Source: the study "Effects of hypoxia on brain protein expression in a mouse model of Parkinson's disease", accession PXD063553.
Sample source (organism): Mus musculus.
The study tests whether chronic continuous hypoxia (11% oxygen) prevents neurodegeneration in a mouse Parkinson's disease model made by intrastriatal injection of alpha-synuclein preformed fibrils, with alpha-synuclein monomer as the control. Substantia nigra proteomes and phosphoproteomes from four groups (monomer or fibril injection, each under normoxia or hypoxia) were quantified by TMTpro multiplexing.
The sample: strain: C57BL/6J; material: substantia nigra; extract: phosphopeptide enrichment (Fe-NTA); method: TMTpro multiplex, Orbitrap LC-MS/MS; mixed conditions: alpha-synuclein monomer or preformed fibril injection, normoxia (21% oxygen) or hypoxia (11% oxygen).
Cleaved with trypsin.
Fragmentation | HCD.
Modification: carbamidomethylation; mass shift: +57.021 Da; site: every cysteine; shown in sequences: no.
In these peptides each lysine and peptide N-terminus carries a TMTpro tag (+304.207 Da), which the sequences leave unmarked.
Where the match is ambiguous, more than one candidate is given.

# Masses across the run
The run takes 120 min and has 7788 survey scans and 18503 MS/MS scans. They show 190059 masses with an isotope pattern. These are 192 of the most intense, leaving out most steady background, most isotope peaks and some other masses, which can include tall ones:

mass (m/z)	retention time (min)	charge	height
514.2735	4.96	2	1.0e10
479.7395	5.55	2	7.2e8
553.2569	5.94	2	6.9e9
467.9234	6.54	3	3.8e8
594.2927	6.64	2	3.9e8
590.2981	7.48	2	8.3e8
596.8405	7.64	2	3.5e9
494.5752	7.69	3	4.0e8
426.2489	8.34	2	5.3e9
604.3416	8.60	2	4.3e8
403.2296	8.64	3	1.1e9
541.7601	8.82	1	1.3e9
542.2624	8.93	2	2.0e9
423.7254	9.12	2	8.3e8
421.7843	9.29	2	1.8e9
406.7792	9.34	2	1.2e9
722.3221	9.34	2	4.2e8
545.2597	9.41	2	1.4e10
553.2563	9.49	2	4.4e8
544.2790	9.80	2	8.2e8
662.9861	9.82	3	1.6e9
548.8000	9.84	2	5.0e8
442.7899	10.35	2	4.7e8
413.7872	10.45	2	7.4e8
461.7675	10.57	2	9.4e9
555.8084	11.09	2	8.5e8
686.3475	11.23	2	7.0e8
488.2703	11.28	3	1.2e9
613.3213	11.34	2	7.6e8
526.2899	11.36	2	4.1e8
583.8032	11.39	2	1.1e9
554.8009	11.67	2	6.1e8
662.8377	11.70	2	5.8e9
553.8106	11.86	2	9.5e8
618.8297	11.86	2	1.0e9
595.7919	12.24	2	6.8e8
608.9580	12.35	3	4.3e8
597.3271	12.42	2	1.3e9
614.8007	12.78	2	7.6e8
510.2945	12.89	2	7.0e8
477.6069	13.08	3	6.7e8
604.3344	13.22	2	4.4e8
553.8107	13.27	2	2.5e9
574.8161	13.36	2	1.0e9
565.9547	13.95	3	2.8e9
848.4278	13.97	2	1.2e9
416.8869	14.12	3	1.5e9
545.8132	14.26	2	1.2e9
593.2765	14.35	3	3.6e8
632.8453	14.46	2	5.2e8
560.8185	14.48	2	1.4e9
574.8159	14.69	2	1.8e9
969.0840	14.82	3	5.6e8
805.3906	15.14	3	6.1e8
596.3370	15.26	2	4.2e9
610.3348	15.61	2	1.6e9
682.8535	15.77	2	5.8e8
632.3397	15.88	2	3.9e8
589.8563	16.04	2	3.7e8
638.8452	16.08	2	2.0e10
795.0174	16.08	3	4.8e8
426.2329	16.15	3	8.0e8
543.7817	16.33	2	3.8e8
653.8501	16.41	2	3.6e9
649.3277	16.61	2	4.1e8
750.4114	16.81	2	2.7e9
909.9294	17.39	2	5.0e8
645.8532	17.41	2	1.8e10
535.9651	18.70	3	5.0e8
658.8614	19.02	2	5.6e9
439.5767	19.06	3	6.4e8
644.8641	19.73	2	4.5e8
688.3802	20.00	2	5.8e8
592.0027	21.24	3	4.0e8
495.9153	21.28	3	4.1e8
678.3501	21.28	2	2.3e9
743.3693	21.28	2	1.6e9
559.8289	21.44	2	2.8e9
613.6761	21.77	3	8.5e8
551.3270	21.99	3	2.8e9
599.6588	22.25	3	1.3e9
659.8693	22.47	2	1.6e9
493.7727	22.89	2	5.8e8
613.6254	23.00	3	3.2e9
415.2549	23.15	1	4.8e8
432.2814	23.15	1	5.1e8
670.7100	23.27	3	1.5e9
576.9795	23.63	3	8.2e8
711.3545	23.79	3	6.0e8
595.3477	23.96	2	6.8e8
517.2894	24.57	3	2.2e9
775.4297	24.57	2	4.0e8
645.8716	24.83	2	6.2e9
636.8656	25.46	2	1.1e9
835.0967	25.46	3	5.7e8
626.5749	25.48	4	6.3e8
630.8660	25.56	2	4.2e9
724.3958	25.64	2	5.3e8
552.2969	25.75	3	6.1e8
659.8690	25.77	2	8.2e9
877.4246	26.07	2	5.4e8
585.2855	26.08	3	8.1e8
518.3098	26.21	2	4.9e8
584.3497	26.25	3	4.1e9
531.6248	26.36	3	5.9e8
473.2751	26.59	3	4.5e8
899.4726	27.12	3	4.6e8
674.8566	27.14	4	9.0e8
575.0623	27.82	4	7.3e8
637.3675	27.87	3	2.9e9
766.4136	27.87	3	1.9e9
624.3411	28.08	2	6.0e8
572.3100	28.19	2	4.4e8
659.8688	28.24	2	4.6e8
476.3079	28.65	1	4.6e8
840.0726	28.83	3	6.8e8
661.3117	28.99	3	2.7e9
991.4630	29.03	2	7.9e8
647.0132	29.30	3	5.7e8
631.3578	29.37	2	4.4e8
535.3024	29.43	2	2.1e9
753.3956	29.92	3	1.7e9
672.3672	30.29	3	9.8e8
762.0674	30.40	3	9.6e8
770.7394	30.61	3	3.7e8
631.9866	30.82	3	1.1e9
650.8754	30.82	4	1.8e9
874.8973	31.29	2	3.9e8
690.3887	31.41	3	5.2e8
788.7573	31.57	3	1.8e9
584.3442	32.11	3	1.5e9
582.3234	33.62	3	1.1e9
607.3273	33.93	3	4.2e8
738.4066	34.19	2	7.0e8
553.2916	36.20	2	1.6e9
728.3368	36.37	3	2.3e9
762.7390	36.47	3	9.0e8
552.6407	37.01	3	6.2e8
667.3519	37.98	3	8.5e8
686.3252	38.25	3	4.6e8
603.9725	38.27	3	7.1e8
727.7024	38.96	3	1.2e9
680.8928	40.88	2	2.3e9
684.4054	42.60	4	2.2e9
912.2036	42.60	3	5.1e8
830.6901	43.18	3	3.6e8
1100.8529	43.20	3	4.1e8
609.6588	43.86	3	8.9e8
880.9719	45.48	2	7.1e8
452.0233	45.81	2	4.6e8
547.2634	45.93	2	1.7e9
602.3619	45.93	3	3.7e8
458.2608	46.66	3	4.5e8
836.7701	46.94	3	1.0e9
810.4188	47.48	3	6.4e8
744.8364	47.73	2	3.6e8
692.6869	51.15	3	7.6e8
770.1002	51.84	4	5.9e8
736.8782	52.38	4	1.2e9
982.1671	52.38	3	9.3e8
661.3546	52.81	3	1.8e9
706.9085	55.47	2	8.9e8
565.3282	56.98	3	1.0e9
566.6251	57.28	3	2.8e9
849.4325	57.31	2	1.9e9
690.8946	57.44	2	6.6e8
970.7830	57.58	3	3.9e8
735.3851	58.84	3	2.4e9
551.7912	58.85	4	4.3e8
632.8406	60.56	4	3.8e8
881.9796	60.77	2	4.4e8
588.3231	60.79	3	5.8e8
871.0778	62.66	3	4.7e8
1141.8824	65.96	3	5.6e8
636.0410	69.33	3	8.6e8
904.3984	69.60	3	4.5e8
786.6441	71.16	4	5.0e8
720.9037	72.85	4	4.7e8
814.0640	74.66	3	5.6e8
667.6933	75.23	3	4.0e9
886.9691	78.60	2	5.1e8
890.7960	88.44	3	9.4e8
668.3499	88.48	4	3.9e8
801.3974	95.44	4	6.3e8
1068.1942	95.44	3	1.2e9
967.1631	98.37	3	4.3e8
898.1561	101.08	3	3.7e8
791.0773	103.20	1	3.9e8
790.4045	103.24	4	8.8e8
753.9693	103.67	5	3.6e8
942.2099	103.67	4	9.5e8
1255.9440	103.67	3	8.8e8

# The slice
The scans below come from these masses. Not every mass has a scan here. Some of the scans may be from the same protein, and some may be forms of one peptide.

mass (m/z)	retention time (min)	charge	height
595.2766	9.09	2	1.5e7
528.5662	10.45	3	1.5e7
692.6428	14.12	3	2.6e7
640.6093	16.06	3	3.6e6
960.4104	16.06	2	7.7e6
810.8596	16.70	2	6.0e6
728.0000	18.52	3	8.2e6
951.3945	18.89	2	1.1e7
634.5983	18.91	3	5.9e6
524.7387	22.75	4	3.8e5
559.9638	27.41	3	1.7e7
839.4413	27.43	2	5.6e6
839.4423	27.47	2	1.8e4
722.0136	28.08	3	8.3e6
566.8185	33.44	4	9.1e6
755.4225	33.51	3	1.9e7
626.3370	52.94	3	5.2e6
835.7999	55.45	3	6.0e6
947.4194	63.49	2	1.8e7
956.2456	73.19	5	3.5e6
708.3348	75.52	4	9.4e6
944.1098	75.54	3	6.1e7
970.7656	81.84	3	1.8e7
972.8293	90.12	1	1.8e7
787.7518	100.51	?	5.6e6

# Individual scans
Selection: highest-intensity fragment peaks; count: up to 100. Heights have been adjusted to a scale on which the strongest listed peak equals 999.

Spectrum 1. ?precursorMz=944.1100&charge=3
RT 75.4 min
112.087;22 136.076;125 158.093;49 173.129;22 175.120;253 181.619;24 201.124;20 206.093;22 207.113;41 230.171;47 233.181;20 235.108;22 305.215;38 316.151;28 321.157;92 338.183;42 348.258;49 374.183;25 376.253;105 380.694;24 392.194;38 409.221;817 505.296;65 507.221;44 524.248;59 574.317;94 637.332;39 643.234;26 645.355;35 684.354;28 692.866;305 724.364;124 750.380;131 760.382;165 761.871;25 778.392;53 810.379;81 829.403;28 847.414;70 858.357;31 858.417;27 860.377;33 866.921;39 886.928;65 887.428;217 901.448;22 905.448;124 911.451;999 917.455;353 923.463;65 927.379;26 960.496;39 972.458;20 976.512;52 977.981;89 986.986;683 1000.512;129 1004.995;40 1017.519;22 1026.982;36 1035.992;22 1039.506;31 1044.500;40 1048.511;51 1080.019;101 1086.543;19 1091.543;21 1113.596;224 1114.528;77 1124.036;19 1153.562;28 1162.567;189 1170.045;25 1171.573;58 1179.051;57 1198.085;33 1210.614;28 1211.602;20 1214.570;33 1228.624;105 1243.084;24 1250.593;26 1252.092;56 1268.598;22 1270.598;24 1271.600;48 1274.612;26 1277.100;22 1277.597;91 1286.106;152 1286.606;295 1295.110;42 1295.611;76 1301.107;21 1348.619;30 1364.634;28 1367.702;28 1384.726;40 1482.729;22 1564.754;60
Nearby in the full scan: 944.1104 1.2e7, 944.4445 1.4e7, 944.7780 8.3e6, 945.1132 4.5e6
Peak identities:
ion	m/z
imm R-NH3	112.09
imm Y	136.08
y1-NH3	158.09
int. SL-CO	173.13
y1	175.12
int. SL	201.12
int. AY-CO	207.11
int. AY	235.11
cleaved tag	305.22
int. DSL	316.15
y2-NH3	321.16
y2	338.18
a1	348.26
b1	376.25
y3-NH3	392.19
y3	409.22
b2	505.30
y4-NH3	507.22
y4	524.25
b3-H3PO4	574.32
y5	637.33
b4-H3PO4	645.36
y11-NH3^2+	684.35
y11^2+	692.87
y6	724.36
y12^2+	750.38
b5-H3PO4	760.38
b13-H3PO4^2+	810.38
b6-H3PO4	847.41
b5	858.36
y14^2+	858.42
b14-H3PO4^2+	866.92
y15^2+	886.93
y7	887.43
precursor-H3PO4^3+	911.45
b15-H3PO4^2+	923.46
b6-H2O	927.38
b7-H3PO4	960.50
b15^2+	972.46
y17-H2O^2+	977.98
y17^2+	986.99
y8	1000.51
b16-H3PO4^2+	1005.00
b8-H3PO4	1017.52
y18-NH3^2+	1035.99
y18^2+	1044.50
b17-H3PO4^2+	1048.51
y19^2+	1080.02
y9	1113.60
y20-H3PO4^2+	1114.53
b19-H3PO4^2+	1162.57
y21-H3PO4^2+	1179.05
b20-H3PO4^2+	1198.09
y10-H2O	1210.61
y10-NH3	1211.60
y10	1228.62
b11-H3PO4	1348.62
y11-NH3	1367.70
y11	1384.73
y12-NH3	1482.73
Proposed peptides: {"AES(+79.97)ADSLGSEDRDLLYSIDAYR": "99%"}

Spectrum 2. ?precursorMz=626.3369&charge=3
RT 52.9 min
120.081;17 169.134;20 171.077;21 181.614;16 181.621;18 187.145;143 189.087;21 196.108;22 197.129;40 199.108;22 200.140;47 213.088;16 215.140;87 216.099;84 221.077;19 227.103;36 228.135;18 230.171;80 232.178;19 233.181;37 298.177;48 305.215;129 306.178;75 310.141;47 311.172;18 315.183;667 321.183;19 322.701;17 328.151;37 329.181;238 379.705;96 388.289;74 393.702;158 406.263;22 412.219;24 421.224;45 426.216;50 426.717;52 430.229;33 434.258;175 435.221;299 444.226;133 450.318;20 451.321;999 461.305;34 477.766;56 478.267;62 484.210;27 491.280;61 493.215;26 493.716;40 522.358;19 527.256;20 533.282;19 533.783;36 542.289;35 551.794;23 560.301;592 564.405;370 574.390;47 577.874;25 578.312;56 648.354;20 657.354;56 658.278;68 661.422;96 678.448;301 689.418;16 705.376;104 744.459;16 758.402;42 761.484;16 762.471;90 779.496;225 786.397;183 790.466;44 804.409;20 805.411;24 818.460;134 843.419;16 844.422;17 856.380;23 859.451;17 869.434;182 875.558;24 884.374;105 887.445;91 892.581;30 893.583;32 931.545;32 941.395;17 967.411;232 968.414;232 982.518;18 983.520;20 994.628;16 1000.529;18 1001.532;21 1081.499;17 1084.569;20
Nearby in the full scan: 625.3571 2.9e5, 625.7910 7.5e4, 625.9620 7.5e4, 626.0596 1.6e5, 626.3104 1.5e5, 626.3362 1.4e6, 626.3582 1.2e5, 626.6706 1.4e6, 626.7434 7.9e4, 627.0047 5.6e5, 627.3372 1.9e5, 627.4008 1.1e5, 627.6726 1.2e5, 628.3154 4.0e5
Peak identities:
ion	m/z
int. TL-CO	187.15
int. TL-H2O	197.13
int. PE-CO	199.11
int. NL-CO	200.14
int. TL	215.14
int. TN	216.10
int. PE	227.10
int. NL	228.14
cleaved tag	305.22
int. PET-H2O	310.14
int. LTN-H2O	311.17
int. PET	328.15
int. LTN	329.18
a1	406.26
int. TLTN	430.23
b1	434.26
y1	451.32
b2	491.28
b3-H3PO4	560.30
y2	564.41
b4-H3PO4	657.35
b3	658.28
y3-NH3	661.42
y3	678.45
y4-H2O	761.48
y4-NH3	762.47
y4	779.50
b5-H3PO4	786.40
a5	856.38
y5-NH3	875.56
b5	884.37
b6-H3PO4	887.45
y5	892.58
y5 isotope	893.58
b6-H2O	967.41
b6-H2O isotope	968.41
b7-H3PO4	1000.53
b7-H3PO4 isotope	1001.53
Proposed peptides: {"EGS(+79.97)PETLTNLK": "99%"}

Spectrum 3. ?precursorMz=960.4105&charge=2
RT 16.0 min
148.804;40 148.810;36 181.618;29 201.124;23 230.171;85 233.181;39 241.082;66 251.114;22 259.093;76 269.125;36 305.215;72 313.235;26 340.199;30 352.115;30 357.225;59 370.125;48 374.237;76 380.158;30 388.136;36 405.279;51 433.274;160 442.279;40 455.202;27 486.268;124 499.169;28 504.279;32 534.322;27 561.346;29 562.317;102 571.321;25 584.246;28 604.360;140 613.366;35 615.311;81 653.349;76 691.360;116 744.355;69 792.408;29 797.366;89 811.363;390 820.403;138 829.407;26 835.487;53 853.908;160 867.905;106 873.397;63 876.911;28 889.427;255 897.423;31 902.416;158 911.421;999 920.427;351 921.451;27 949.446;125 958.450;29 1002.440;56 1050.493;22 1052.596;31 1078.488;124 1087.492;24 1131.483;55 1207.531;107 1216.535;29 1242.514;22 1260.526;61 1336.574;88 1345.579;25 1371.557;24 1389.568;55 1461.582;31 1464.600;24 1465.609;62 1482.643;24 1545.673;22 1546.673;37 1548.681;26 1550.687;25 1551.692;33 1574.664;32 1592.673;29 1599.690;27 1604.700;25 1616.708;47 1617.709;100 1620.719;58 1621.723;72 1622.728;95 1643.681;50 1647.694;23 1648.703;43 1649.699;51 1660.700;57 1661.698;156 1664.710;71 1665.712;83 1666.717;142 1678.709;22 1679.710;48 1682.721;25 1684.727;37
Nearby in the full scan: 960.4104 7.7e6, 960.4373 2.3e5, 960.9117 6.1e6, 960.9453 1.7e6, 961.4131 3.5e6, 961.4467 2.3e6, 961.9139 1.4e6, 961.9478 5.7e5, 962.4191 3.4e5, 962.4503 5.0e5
Peak identities:
ion	m/z
y2-H3PO4	201.12
int. EE-H2O	241.08
int. EE	259.09
cleaved tag	305.22
y3-H3PO4	357.23
int. EEE-H2O	370.13
int. EEE	388.14
a1	405.28
b1	433.27
y3	455.20
y4-H3PO4	486.27
a2	534.32
b2	562.32
y4	584.25
y5-H3PO4	615.31
b3	691.36
y6-H3PO4	744.36
a4	792.41
b10^2+	811.36
b4	820.40
b11^2+	867.91
y7-H3PO4	873.40
precursor-H3PO4^2+	911.42
a5	921.45
b5	949.45
y8-H3PO4	1002.44
a6	1050.49
b6	1078.49
y9-H3PO4	1131.48
b7	1207.53
y10-H3PO4	1260.53
b8	1336.57
y11-H3PO4	1389.57
b9	1465.61
b10-NH3	1604.70
b10	1621.72
b10 isotope	1622.73
Proposed peptides: {"QEEEEEEEERLS(+79.97)": "99%"}

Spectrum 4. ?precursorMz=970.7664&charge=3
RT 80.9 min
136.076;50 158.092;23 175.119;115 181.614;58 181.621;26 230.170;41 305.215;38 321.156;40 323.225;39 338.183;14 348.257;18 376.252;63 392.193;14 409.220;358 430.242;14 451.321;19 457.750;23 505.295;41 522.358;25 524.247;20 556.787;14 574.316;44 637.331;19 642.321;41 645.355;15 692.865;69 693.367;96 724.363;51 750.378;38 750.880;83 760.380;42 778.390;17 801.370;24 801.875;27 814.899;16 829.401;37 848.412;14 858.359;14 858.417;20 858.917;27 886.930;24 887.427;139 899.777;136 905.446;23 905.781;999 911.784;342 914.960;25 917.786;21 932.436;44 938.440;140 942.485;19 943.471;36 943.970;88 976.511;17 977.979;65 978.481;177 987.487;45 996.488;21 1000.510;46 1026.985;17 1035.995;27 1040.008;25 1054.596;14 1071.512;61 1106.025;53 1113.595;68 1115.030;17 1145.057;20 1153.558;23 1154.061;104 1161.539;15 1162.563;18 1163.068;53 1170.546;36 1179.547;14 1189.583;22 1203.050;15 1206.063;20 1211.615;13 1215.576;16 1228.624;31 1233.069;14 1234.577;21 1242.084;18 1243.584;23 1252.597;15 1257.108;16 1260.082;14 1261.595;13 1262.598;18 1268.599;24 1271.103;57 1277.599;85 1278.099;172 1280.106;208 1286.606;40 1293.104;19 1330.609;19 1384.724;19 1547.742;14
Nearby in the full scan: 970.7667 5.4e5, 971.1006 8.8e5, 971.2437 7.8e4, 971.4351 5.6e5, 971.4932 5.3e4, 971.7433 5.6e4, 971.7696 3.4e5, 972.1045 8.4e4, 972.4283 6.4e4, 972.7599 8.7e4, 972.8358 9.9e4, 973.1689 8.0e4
Against scan 1, this peptide measures about 79.97 Da heavier. Shared peaks include scan 1's y8, y9, y10, y11, y11^2+, y12^2+, y14^2+ and y15^2+.
Peak identities:
ion	m/z
imm Y	136.08
y1-NH3	158.09
y1	175.12
cleaved tag	305.22
y2-NH3	321.16
y2	338.18
a1	348.26
b1	376.25
y3-NH3	392.19
y3	409.22
b2	505.30
y4	524.25
b3-H3PO4	574.32
y5	637.33
b4-H3PO4	645.36
y11^2+	692.87
y11^2+ isotope	693.37
y6	724.36
y12^2+	750.38
b5-H3PO4	760.38
y13^2+	814.90
b5	858.36
y14^2+	858.42
y14^2+ isotope	858.92
y15^2+	886.93
y7	887.43
y16^2+	943.47
y17-H3PO4^2+	977.98
y8	1000.51
y9	1113.60
y10	1228.62
y11	1384.72
Proposed peptides: {"AES(+79.97)ADS(+79.97)LGSEDRDLLYSIDAYR": "99%"}

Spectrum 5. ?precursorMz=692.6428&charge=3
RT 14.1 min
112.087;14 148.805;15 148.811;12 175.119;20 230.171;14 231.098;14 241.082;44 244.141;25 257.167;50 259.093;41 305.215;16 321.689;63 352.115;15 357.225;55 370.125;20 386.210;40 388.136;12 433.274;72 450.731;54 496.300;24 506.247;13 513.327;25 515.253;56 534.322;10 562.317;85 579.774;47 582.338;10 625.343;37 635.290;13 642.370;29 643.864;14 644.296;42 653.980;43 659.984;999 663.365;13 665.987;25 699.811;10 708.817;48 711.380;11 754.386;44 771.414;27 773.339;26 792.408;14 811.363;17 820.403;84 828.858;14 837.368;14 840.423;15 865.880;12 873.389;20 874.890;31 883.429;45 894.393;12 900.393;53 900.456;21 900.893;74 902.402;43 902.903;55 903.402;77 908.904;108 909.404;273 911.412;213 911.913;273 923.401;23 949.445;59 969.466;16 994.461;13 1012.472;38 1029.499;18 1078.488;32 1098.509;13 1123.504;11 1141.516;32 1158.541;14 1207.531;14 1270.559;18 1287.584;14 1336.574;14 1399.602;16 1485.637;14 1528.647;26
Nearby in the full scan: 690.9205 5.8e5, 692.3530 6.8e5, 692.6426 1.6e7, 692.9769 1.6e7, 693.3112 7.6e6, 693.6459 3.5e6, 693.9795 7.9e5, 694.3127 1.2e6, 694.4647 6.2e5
Against scan 3, the neutral mass is about 156.10 Da heavier. Recurring here: scan 3's b1, b2, b4, b5, b6, b7, b8 and b10^2+.
Peak identities:
ion	m/z
imm R-NH3	112.09
y1	175.12
int. EE-CO	231.10
int. EE-H2O	241.08
y2-H3PO4	244.14
y4-H3PO4^2+	257.17
int. EE	259.09
cleaved tag	305.22
y5-H3PO4^2+	321.69
y3-H3PO4	357.23
int. EEE-H2O	370.13
y6-H3PO4^2+	386.21
int. EEE	388.14
b1	433.27
y7-H3PO4^2+	450.73
y4-H3PO4	513.33
y8-H3PO4^2+	515.25
a2	534.32
b2	562.32
y9-H3PO4^2+	579.77
y5-H3PO4	642.37
y10-H3PO4^2+	644.30
precursor-H3PO4^3+	659.98
a3	663.37
y11-H3PO4^2+	708.82
y6-H3PO4	771.41
y12-H3PO4^2+	773.34
a4	792.41
b10^2+	811.36
b4	820.40
y7-H3PO4	900.46
b5	949.45
y8-H3PO4	1029.50
b6	1078.49
y9-H3PO4	1158.54
b7	1207.53
y10-H3PO4	1287.58
b8	1336.57
Proposed peptides: {"QEEEEEEEERLS(+79.97)R": "99%"}

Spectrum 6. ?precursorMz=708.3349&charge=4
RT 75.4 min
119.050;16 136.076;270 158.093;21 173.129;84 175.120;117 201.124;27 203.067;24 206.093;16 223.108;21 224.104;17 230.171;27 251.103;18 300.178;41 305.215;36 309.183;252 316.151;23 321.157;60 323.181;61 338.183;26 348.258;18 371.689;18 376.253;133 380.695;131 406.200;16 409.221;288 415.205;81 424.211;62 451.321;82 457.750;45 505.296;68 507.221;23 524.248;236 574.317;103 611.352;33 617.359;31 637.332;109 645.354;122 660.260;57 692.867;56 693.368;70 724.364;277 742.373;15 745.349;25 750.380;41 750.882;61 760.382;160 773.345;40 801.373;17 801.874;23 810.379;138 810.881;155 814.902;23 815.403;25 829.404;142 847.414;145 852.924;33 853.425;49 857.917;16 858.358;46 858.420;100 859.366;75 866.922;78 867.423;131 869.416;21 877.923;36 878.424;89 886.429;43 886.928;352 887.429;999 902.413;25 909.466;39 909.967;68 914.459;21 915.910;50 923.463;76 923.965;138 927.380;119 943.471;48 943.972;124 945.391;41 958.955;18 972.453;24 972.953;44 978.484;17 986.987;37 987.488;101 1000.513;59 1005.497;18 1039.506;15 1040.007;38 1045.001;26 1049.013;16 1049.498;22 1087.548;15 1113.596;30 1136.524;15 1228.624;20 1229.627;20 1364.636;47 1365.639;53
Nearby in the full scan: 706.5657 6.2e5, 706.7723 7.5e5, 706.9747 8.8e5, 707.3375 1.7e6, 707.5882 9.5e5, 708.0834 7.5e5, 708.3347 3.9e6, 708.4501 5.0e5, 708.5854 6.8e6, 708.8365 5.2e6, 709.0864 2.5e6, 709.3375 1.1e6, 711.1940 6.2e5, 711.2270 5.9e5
The same neutral mass as scan 1, at another charge and at about the same time. Recurring here: scan 1's y8, y9, y10, y11^2+, y12^2+, y14^2+, y15^2+ and y17^2+.
Peak identities:
ion	m/z
imm Y	136.08
y1-NH3	158.09
int. SL-CO	173.13
y1	175.12
int. SL	201.12
int. DS	203.07
int. YS-CO	223.11
int. YS	251.10
cleaved tag	305.22
int. DSL	316.15
y2-NH3	321.16
y2	338.18
a1	348.26
b1	376.25
y3	409.22
b2	505.30
y4-NH3	507.22
y4	524.25
b3-H3PO4	574.32
y5	637.33
b4-H3PO4	645.35
y11^2+	692.87
y11^2+ isotope	693.37
y6	724.36
y12^2+	750.38
y12^2+ isotope	750.88
b5-H3PO4	760.38
b13-H3PO4^2+	810.38
b13-H3PO4^2+ isotope	810.88
y13^2+	814.90
y13^2+ isotope	815.40
b6-H3PO4	847.41
b5	858.36
y14^2+	858.42
b13^2+	859.37
b14-H3PO4^2+	866.92
b14-H3PO4^2+ isotope	867.42
y7-H2O	869.42
y15-H2O^2+	877.92
y15^2+	886.93
y7	887.43
b14^2+	915.91
b15-H3PO4^2+	923.46
b15-H3PO4^2+ isotope	923.97
b6-H2O	927.38
y16^2+	943.47
b6	945.39
b15^2+	972.45
b15^2+ isotope	972.95
y17^2+	986.99
y8	1000.51
y9	1113.60
y10	1228.62
y10 isotope	1229.63
Proposed peptides: {"AES(+79.97)ADSLGSEDRDLLYSIDAYR": "99%"}

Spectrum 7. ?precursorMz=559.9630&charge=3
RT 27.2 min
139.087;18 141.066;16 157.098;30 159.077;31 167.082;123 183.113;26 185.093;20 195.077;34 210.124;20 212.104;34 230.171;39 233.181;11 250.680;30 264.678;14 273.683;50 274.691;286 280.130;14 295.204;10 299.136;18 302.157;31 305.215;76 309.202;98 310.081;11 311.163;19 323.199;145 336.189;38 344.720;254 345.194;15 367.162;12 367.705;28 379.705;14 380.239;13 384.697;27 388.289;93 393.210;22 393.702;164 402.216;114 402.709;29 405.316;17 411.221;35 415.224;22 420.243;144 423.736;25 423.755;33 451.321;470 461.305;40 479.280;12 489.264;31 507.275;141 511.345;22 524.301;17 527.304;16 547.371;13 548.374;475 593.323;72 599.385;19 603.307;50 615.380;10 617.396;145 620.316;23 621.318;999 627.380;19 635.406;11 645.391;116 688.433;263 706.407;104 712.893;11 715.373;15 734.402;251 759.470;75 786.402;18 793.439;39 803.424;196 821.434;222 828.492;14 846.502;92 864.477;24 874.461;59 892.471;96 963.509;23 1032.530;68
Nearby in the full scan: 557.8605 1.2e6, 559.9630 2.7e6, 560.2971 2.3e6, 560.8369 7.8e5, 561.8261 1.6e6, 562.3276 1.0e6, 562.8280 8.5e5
Peak identities:
ion	m/z
int. SA-H2O	141.07
int. SA	159.08
y2^2+	274.69
cleaved tag	305.22
y3-H3PO4^2+	309.20
int. AAS(+79.97)	310.08
y4-H3PO4^2+	344.72
y5-H3PO4^2+	380.24
b1	420.24
y6-H3PO4^2+	423.76
y1	451.32
a2	479.28
b2-H2O	489.26
b2	507.28
precursor-H3PO4^3+	527.30
y2	548.37
a3	593.32
b3-H2O	603.31
y3-H3PO4	617.40
b3	621.32
y4-H3PO4	688.43
a4	706.41
y3	715.37
b4	734.40
y5-H3PO4	759.47
a5	793.44
b5-H2O	803.42
b5	821.43
y6-H3PO4	846.50
a6	864.48
b6-H2O	874.46
b6	892.47
b7	963.51
b8-H3PO4	1032.53
Proposed peptides: {"DSNLSAAS(+79.97)PK": "99%"}

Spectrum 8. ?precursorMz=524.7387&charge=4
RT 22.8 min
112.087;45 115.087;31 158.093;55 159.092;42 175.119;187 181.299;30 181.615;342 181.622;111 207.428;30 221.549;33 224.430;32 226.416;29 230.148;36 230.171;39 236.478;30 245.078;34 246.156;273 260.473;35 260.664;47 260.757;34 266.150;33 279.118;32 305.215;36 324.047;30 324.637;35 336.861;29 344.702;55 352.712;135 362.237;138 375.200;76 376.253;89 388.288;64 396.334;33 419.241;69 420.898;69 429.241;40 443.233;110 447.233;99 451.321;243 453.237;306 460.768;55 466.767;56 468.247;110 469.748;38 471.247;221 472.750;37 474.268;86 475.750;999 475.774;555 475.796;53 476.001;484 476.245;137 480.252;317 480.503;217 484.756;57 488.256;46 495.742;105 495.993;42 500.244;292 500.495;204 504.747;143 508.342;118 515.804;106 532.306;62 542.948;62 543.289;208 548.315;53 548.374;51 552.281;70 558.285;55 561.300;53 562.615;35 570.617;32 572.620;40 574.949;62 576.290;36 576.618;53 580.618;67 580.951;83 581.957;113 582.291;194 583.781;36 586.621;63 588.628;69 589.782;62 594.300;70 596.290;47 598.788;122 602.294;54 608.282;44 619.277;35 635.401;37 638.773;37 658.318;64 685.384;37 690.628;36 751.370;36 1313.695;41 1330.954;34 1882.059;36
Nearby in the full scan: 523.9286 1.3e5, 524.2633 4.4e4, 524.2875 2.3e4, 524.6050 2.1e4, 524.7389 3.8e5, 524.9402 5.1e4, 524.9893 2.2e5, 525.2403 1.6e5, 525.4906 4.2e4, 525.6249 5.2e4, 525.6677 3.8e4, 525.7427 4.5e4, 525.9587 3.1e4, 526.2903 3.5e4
Peak identities:
ion	m/z
imm R-NH3	112.09
y1-NH3	158.09
imm W	159.09
y1	175.12
y2	246.16
cleaved tag	305.22
b3^2+	352.71
b1	362.24
y3	375.20
y4	474.27
precursor-H3PO4^4+	500.24
precursor-H3PO4^4+ isotope	500.50
y5-H3PO4	543.29
b2	548.32
y6-H3PO4	658.32
Proposed peptides: {"GWRPSS(+79.97)REDS(+79.97)VEAR": "45%", "GWRPS(+79.97)SREDS(+79.97)VEAR": "35%", "GWRPS(+79.97)S(+79.97)REDSVEAR": "15%"}
The site of the modification is ambiguous.

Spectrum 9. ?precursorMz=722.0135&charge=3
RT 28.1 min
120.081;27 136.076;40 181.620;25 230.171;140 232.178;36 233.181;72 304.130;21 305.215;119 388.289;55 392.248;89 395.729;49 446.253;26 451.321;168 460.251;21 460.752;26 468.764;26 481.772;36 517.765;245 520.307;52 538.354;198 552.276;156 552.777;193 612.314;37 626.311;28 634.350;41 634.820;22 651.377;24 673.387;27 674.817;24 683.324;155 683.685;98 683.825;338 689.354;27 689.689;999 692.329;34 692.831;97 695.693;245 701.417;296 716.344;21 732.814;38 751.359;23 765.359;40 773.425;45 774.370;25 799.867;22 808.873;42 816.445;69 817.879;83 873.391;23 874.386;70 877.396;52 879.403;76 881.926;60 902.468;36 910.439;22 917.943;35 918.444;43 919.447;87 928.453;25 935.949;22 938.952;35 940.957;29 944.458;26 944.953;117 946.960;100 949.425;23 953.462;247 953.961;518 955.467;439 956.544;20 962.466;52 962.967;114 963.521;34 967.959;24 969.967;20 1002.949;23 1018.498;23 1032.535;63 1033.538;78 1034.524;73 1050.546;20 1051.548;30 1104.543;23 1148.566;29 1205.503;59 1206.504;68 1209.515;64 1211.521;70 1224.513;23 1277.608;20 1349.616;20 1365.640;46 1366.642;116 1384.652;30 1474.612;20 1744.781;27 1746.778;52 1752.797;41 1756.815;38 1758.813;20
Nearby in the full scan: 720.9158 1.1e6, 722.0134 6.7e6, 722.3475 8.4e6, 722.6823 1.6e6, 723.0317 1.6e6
Peak identities:
ion	m/z
imm F	120.08
imm Y	136.08
cleaved tag	305.22
b1	392.25
b4^2+	395.73
y1	451.32
b5^2+	460.25
b6^2+	517.77
b2	520.31
y2	538.35
b7-H3PO4^2+	552.28
b7-H3PO4^2+ isotope	552.78
b3	634.35
b9-H3PO4^2+	683.32
precursor-H3PO4^3+	689.35
y3	701.42
precursor-NH3^3+	716.34
b4-NH3	773.43
y4	816.45
b5-NH3	902.47
y5	963.52
y6-H3PO4	1032.54
y6-H3PO4 isotope	1033.54
b6	1034.52
b9-H3PO4	1365.64
Proposed peptides: {"SQNREDS(+79.97)FDYSK": "99%"}

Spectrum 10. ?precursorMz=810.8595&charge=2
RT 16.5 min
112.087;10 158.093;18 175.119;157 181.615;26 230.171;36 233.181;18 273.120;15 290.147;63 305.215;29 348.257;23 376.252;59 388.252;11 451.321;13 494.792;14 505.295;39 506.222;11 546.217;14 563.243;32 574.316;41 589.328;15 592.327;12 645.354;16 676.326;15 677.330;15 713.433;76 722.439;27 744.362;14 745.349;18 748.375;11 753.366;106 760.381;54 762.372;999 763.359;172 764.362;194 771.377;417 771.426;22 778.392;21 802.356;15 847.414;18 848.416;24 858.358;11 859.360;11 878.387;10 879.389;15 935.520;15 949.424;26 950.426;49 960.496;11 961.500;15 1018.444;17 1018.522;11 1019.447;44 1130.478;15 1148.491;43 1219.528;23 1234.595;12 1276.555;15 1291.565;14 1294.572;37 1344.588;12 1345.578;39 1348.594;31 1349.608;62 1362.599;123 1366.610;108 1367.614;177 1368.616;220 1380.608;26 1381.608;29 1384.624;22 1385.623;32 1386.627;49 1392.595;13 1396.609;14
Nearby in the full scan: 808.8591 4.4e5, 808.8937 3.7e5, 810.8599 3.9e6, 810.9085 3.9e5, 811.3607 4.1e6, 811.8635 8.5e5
Compared with scan 1, the neutral mass is about 1209.60 Da lighter. Recurring here: scan 1's b1, b2, b5 and y1.
Peak identities:
ion	m/z
imm R-NH3	112.09
y1-NH3	158.09
y1	175.12
y2-NH3	273.12
y2	290.15
cleaved tag	305.22
a1	348.26
b1	376.25
b2	505.30
y4	506.22
y5-NH3	546.22
y5	563.24
b3-H3PO4	574.32
b4-H3PO4	645.35
y6	676.33
y7-H2O	745.35
b5-H3PO4	760.38
y7	763.36
b6-H3PO4	847.41
b5	858.36
b5 isotope	859.36
y8	878.39
y9	949.42
b7-H3PO4	960.50
y10-H3PO4	1018.44
Proposed peptides: {"AES(+79.97)ADSLGSEDR": "99%"}

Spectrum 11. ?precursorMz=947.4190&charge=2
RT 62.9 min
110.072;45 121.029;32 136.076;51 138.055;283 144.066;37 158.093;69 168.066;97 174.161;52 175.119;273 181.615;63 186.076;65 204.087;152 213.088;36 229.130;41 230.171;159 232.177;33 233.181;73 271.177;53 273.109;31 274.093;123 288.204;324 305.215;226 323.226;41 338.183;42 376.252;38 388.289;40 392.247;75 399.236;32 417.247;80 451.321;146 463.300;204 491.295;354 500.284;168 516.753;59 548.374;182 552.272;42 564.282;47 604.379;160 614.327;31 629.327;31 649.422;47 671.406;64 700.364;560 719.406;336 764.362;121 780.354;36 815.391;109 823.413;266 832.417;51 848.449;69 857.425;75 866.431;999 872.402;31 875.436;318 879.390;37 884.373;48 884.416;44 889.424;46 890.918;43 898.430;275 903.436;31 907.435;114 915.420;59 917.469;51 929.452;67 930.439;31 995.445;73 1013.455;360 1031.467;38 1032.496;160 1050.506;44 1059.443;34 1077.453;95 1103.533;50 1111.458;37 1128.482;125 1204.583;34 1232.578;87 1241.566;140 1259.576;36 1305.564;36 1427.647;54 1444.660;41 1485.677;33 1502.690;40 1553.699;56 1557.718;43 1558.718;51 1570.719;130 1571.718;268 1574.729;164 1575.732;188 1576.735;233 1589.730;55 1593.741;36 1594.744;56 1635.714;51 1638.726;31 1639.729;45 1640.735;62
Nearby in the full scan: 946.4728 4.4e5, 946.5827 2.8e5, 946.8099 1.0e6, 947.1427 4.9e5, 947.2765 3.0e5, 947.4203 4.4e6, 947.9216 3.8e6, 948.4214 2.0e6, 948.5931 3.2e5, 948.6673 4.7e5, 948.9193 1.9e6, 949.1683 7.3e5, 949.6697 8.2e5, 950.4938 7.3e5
Peak identities:
ion	m/z
y1-NH3	158.09
y1	175.12
y2-NH3	271.18
y2	288.20
cleaved tag	305.22
y3-H2O	399.24
y3	417.25
a1	463.30
b1	491.30
y4-CH4SO	500.28
y4	564.28
b2	604.38
y5-CH4SO	629.33
y6-CH4SO	700.36
b3	719.41
y6	764.36
y7-CH4SO	815.39
b4	848.45
y7	879.39
precursor-H3PO4^2+	898.43
precursor-CH4SO^2+	915.42
b5-H3PO4	917.47
b6-H3PO4	1032.50
y9-H3PO4	1077.45
b7-H3PO4	1103.53
b8-H3PO4	1232.58
y11-H3PO4	1305.56
Proposed peptides: {"WLDES(+79.97)DAEM(+15.99)ELR": "99%"}

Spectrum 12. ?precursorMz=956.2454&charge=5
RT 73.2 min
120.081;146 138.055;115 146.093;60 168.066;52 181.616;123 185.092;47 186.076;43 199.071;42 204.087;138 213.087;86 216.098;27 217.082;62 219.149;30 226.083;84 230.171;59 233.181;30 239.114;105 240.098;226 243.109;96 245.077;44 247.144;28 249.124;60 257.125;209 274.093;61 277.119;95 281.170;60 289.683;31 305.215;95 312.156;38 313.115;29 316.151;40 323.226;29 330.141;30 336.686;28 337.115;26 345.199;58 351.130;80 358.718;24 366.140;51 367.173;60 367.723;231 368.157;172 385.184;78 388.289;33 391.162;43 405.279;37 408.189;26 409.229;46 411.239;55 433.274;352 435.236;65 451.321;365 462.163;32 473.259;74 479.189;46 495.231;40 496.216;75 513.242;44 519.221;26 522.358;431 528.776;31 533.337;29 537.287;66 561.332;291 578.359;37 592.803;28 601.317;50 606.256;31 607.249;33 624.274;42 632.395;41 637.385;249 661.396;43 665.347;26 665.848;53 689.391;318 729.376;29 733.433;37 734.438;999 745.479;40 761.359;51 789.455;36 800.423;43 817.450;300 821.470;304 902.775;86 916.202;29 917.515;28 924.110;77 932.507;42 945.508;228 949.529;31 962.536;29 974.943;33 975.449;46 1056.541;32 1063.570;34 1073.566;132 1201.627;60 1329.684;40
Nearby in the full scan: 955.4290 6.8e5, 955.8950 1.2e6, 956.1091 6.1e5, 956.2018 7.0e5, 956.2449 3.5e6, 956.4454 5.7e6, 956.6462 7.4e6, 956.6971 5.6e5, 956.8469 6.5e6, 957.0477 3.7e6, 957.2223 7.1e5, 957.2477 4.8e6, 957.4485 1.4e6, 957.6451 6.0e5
Peak identities:
ion	m/z
imm F	120.08
int. SP	185.09
int. PD	213.09
int. QS	216.10
int. ED-CO	217.08
int. VF-CO	219.15
int. NQ	243.11
int. ED	245.08
int. VF	247.14
int. FE-CO	249.12
int. QQ	257.13
int. FE	277.12
cleaved tag	305.22
int. NQS	330.14
y4-H2O^2+	358.72
y4^2+	367.72
int. QQQ	385.18
int. FEN	391.16
a1	405.28
y5^2+	411.24
b1	433.27
y1	451.32
int. QQQQ	513.24
int. FENQ	519.22
y2	522.36
a2	533.34
b2	561.33
y3	637.39
a3	661.40
b3	689.39
y4	734.44
a4	789.46
b4-NH3	800.42
b4	817.45
y5	821.47
a5	917.52
y6-NH3	932.51
b5	945.51
y6	949.53
b6-NH3	1056.54
y7	1063.57
b6	1073.57
b7	1201.63
b8	1329.68
Proposed peptides: {"QQQQQQQQQQQEQQHSSFEDELS(+79.97)EVFENQSPDAK": "30%", "QQQQQQQQQQQEQQHS(+79.97)SFEDELSEVFENQSPDAK": "30%", "QQQQQQQQQQQEQQHSS(+79.97)FEDELSEVFENQSPDAK": "30%"}
The site of the modification is ambiguous.

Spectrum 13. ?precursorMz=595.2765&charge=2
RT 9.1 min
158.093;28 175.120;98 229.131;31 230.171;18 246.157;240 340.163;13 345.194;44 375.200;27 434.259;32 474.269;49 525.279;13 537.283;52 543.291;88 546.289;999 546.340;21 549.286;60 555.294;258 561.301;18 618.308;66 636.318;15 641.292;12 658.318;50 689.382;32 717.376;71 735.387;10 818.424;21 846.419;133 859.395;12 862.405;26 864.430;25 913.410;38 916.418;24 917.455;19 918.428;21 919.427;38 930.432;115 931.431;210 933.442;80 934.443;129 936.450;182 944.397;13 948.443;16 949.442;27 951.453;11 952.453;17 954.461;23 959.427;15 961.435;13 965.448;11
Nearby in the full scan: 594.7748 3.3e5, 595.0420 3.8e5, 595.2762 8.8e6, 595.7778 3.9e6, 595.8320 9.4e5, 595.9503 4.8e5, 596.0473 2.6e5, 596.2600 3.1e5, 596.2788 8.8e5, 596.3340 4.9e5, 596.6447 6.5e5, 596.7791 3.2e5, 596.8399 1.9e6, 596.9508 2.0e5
Peak identities:
ion	m/z
y1-NH3	158.09
y1	175.12
y2-NH3	229.13
y2	246.16
y3	375.20
b1	434.26
y4	474.27
y5-H3PO4	543.29
precursor-H3PO4^2+	546.29
b2	549.29
b3-H3PO4	618.31
y6-H3PO4	658.32
b4-H3PO4	717.38
b5-H3PO4	846.42
b6-H3PO4	917.46
b5	944.40
Proposed peptides: {"EDS(+79.97)VEAR": "99%"}

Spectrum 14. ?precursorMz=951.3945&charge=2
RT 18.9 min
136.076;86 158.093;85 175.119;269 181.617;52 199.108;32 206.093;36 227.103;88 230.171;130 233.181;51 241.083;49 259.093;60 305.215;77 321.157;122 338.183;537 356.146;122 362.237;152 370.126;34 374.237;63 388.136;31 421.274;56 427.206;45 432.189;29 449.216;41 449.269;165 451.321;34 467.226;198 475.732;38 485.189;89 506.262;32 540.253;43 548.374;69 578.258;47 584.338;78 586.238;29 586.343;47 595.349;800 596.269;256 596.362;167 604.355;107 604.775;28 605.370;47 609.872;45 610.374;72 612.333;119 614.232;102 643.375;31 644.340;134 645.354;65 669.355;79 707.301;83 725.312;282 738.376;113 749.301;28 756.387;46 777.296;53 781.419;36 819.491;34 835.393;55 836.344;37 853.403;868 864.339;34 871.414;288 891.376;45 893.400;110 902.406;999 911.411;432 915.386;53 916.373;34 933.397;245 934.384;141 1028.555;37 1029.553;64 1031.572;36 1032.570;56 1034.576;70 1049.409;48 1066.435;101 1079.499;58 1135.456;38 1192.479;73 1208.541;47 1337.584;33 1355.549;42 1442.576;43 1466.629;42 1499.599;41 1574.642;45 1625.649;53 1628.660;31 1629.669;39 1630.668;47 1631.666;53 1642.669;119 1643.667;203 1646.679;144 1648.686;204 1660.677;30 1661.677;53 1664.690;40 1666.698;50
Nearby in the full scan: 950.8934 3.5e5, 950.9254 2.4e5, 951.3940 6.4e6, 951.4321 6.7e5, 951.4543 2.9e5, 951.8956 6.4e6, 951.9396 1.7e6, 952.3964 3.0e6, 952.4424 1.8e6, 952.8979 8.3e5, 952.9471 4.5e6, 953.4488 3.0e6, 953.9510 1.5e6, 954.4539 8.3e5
Peak identities:
ion	m/z
imm Y	136.08
y1-NH3	158.09
y1	175.12
int. PE-CO	199.11
int. PE	227.10
int. EE-H2O	241.08
int. EE	259.09
cleaved tag	305.22
y2-NH3	321.16
y2	338.18
int. PEE	356.15
b1	362.24
int. EEE-H2O	370.13
int. EEE	388.14
a2	421.27
y3-H2O	449.22
b2	449.27
y3	467.23
int. PEEE	485.19
y4-H2O	578.26
a3	584.34
y4	596.27
b3	612.33
int. PEEEE	614.23
b4	669.36
y5-H2O	707.30
y5	725.31
b5-H3PO4	738.38
int. PEEEEY	777.30
b6-H3PO4	853.40
precursor-H3PO4^2+	902.41
y7-H2O	933.40
y7-NH3	934.38
y8-NH3	1049.41
y8	1066.44
b8-H3PO4	1079.50
y9-H3PO4	1135.46
y10-H3PO4	1192.48
b9-H3PO4	1208.54
b10-H3PO4	1337.58
y11-H3PO4	1355.55
y12-H3PO4	1442.58
b11-H3PO4	1466.63
Proposed peptides: {"GSYGS(+79.97)DPEEEEYR": "99%"}

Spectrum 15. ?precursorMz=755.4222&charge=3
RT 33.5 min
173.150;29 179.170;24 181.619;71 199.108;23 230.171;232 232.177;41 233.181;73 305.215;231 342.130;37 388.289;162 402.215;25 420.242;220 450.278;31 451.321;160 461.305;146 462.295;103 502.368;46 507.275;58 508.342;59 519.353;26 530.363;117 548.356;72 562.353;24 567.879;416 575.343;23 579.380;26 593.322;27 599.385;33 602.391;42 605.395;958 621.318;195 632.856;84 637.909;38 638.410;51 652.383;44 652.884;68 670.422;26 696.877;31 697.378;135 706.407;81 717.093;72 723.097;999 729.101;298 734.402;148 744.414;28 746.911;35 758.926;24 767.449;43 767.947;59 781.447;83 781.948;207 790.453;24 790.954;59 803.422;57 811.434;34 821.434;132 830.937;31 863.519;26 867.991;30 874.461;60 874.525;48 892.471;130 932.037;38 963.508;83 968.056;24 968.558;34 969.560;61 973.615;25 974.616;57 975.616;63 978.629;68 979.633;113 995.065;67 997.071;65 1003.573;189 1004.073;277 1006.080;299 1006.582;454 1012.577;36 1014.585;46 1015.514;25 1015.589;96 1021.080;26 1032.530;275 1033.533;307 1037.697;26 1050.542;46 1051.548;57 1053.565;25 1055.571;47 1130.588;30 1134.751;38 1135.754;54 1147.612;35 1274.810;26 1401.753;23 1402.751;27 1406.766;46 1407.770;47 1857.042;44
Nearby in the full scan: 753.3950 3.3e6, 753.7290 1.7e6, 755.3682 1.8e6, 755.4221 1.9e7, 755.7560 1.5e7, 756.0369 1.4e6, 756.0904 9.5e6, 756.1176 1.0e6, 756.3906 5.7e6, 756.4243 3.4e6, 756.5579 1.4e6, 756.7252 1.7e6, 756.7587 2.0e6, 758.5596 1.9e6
Relative to scan 7, the neutral mass is about 586.38 Da heavier. The peaks in common include that scan's b1, b2, b3, b4, b5, b6, b7 and y1. Moved by the same mass, divided by the ion's charge: scan 7's y2 to 1134.75 (y5 here), y2^2+ to 567.88 (y5^2+ here).
Peak identities:
ion	m/z
cleaved tag	305.22
b1	420.24
y1	451.32
b2	507.28
y2	508.34
y4^2+	519.35
y5^2+	567.88
a3	593.32
y6-H3PO4^2+	602.39
y3	605.40
b3	621.32
y7-H3PO4^2+	637.91
y7-H3PO4^2+ isotope	638.41
a4	706.41
b4	734.40
b10-H3PO4^2+	781.45
b5-H2O	803.42
b5	821.43
b6-H2O	874.46
b6	892.47
b7	963.51
b8-H3PO4	1032.53
b8-H3PO4 isotope	1033.53
y4	1037.70
y5	1134.75
y7-H3PO4	1274.81
Proposed peptides: {"DSNLSAAS(+79.97)PKPGK": "99%"}

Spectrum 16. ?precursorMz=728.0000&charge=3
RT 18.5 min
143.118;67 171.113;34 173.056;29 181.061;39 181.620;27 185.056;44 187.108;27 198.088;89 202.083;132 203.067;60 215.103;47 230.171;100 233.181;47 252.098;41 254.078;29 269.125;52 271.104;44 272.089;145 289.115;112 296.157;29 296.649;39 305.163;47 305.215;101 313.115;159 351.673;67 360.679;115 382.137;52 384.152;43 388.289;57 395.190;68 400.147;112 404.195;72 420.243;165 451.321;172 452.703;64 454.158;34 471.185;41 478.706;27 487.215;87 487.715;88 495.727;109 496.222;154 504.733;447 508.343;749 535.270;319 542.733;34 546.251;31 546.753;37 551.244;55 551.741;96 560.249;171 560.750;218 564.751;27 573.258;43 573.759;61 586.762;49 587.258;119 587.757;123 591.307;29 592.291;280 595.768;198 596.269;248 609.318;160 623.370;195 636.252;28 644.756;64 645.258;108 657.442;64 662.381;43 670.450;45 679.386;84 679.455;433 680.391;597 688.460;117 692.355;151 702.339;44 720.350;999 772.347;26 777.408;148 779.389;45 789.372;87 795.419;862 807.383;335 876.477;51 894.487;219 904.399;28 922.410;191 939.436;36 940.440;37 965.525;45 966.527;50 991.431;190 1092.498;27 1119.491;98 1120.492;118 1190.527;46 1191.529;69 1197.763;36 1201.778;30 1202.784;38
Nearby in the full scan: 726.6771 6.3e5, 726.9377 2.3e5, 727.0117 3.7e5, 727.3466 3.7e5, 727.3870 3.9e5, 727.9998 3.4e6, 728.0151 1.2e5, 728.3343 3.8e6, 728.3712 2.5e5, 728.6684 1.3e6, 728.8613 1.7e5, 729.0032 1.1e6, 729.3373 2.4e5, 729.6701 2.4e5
Peak identities:
ion	m/z
int. AV-CO	143.12
int. AV	171.11
int. DG	173.06
int. SD-H2O	185.06
int. VD-CO	187.11
int. SD	203.07
int. VD	215.10
cleaved tag	305.22
b1	420.24
y1	451.32
y2	508.34
b2	535.27
b3	592.29
y3	623.37
y4-H2O	662.38
y4	680.39
a4	692.36
b4-H2O	702.34
b4	720.35
y5-H2O	777.41
a5	779.39
b5-H2O	789.37
y5	795.42
b5	807.38
y6-H2O	876.48
y6	894.49
b6-H2O	904.40
b6	922.41
y7	965.53
y7 isotope	966.53
b7-H3PO4	991.43
b8-H3PO4	1119.49
b8-H3PO4 isotope	1120.49
b9-H3PO4	1190.53
Proposed peptides: {"DDGQSDS(+79.97)QAVDGDGK": "99%"}

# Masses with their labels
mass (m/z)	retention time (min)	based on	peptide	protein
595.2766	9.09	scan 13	EDS(+79.97)VEAR	Chga
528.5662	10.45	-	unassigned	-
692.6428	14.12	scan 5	QEEEEEEEERLS(+79.97)R	Chga
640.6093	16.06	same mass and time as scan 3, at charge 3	QEEEEEEEERLS(+79.97)	Chga
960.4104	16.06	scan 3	QEEEEEEEERLS(+79.97)	Chga
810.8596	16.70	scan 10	AES(+79.97)ADSLGSEDR	Anln
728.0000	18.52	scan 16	DDGQSDS(+79.97)QAVDGDGK	Chga
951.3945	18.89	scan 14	GSYGS(+79.97)DPEEEEYR	Tjp2
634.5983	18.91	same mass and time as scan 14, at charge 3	GSYGS(+79.97)DPEEEEYR	Tjp2
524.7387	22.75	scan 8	GWRPSS(+79.97)REDS(+79.97)VEAR (site uncertain)	Chga
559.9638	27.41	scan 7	DSNLSAAS(+79.97)PK	Anln
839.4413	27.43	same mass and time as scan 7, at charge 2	DSNLSAAS(+79.97)PK	Anln
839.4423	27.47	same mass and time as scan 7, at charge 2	DSNLSAAS(+79.97)PK	Anln
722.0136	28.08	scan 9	SQNREDS(+79.97)FDYSK	Tjp2
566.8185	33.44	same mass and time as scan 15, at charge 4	DSNLSAAS(+79.97)PKPGK	Anln
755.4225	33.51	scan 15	DSNLSAAS(+79.97)PKPGK	Anln
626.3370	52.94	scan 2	EGS(+79.97)PETLTNLK	Hacd3
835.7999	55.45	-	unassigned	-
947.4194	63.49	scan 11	WLDES(+79.97)DAEM(+15.99)ELR	Hacd3
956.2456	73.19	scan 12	QQQQQQQQQQQEQQHSSFEDELS(+79.97)EVFENQSPDAK (site uncertain)	Chga
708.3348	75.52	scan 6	AES(+79.97)ADSLGSEDRDLLYSIDAYR	Anln
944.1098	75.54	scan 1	AES(+79.97)ADSLGSEDRDLLYSIDAYR	Anln
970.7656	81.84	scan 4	AES(+79.97)ADS(+79.97)LGSEDRDLLYSIDAYR	Anln
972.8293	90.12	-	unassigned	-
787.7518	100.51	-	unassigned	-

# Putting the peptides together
- Scans 1, 4, 6, 7, 10 and 15: 4 peptides of Anillin (Anln, Q8K298). These scans cover residues 630-642 and 651-672 of its 1121 residues.
- Scans 2 and 11: 2 peptides of Very-long-chain (3R)-3-hydroxyacyl-CoA dehydratase 3 (Hacd3, Q8K2C9). These scans cover residues 110-121 and 136-146 of its 362 residues.
- Scans 3, 5, 8, 12, 13 and 16: 6 peptides of Chromogranin-A (Chga, P26339). These scans cover residues 103-136, 276-290, 339-351 and 405-418 of its 463 residues.
- Scans 9 and 14: 2 peptides of Tight junction protein 2 (Tjp2, Q9Z0U1). These scans cover residues 982-993 and 1132-1144 of its 1167 residues.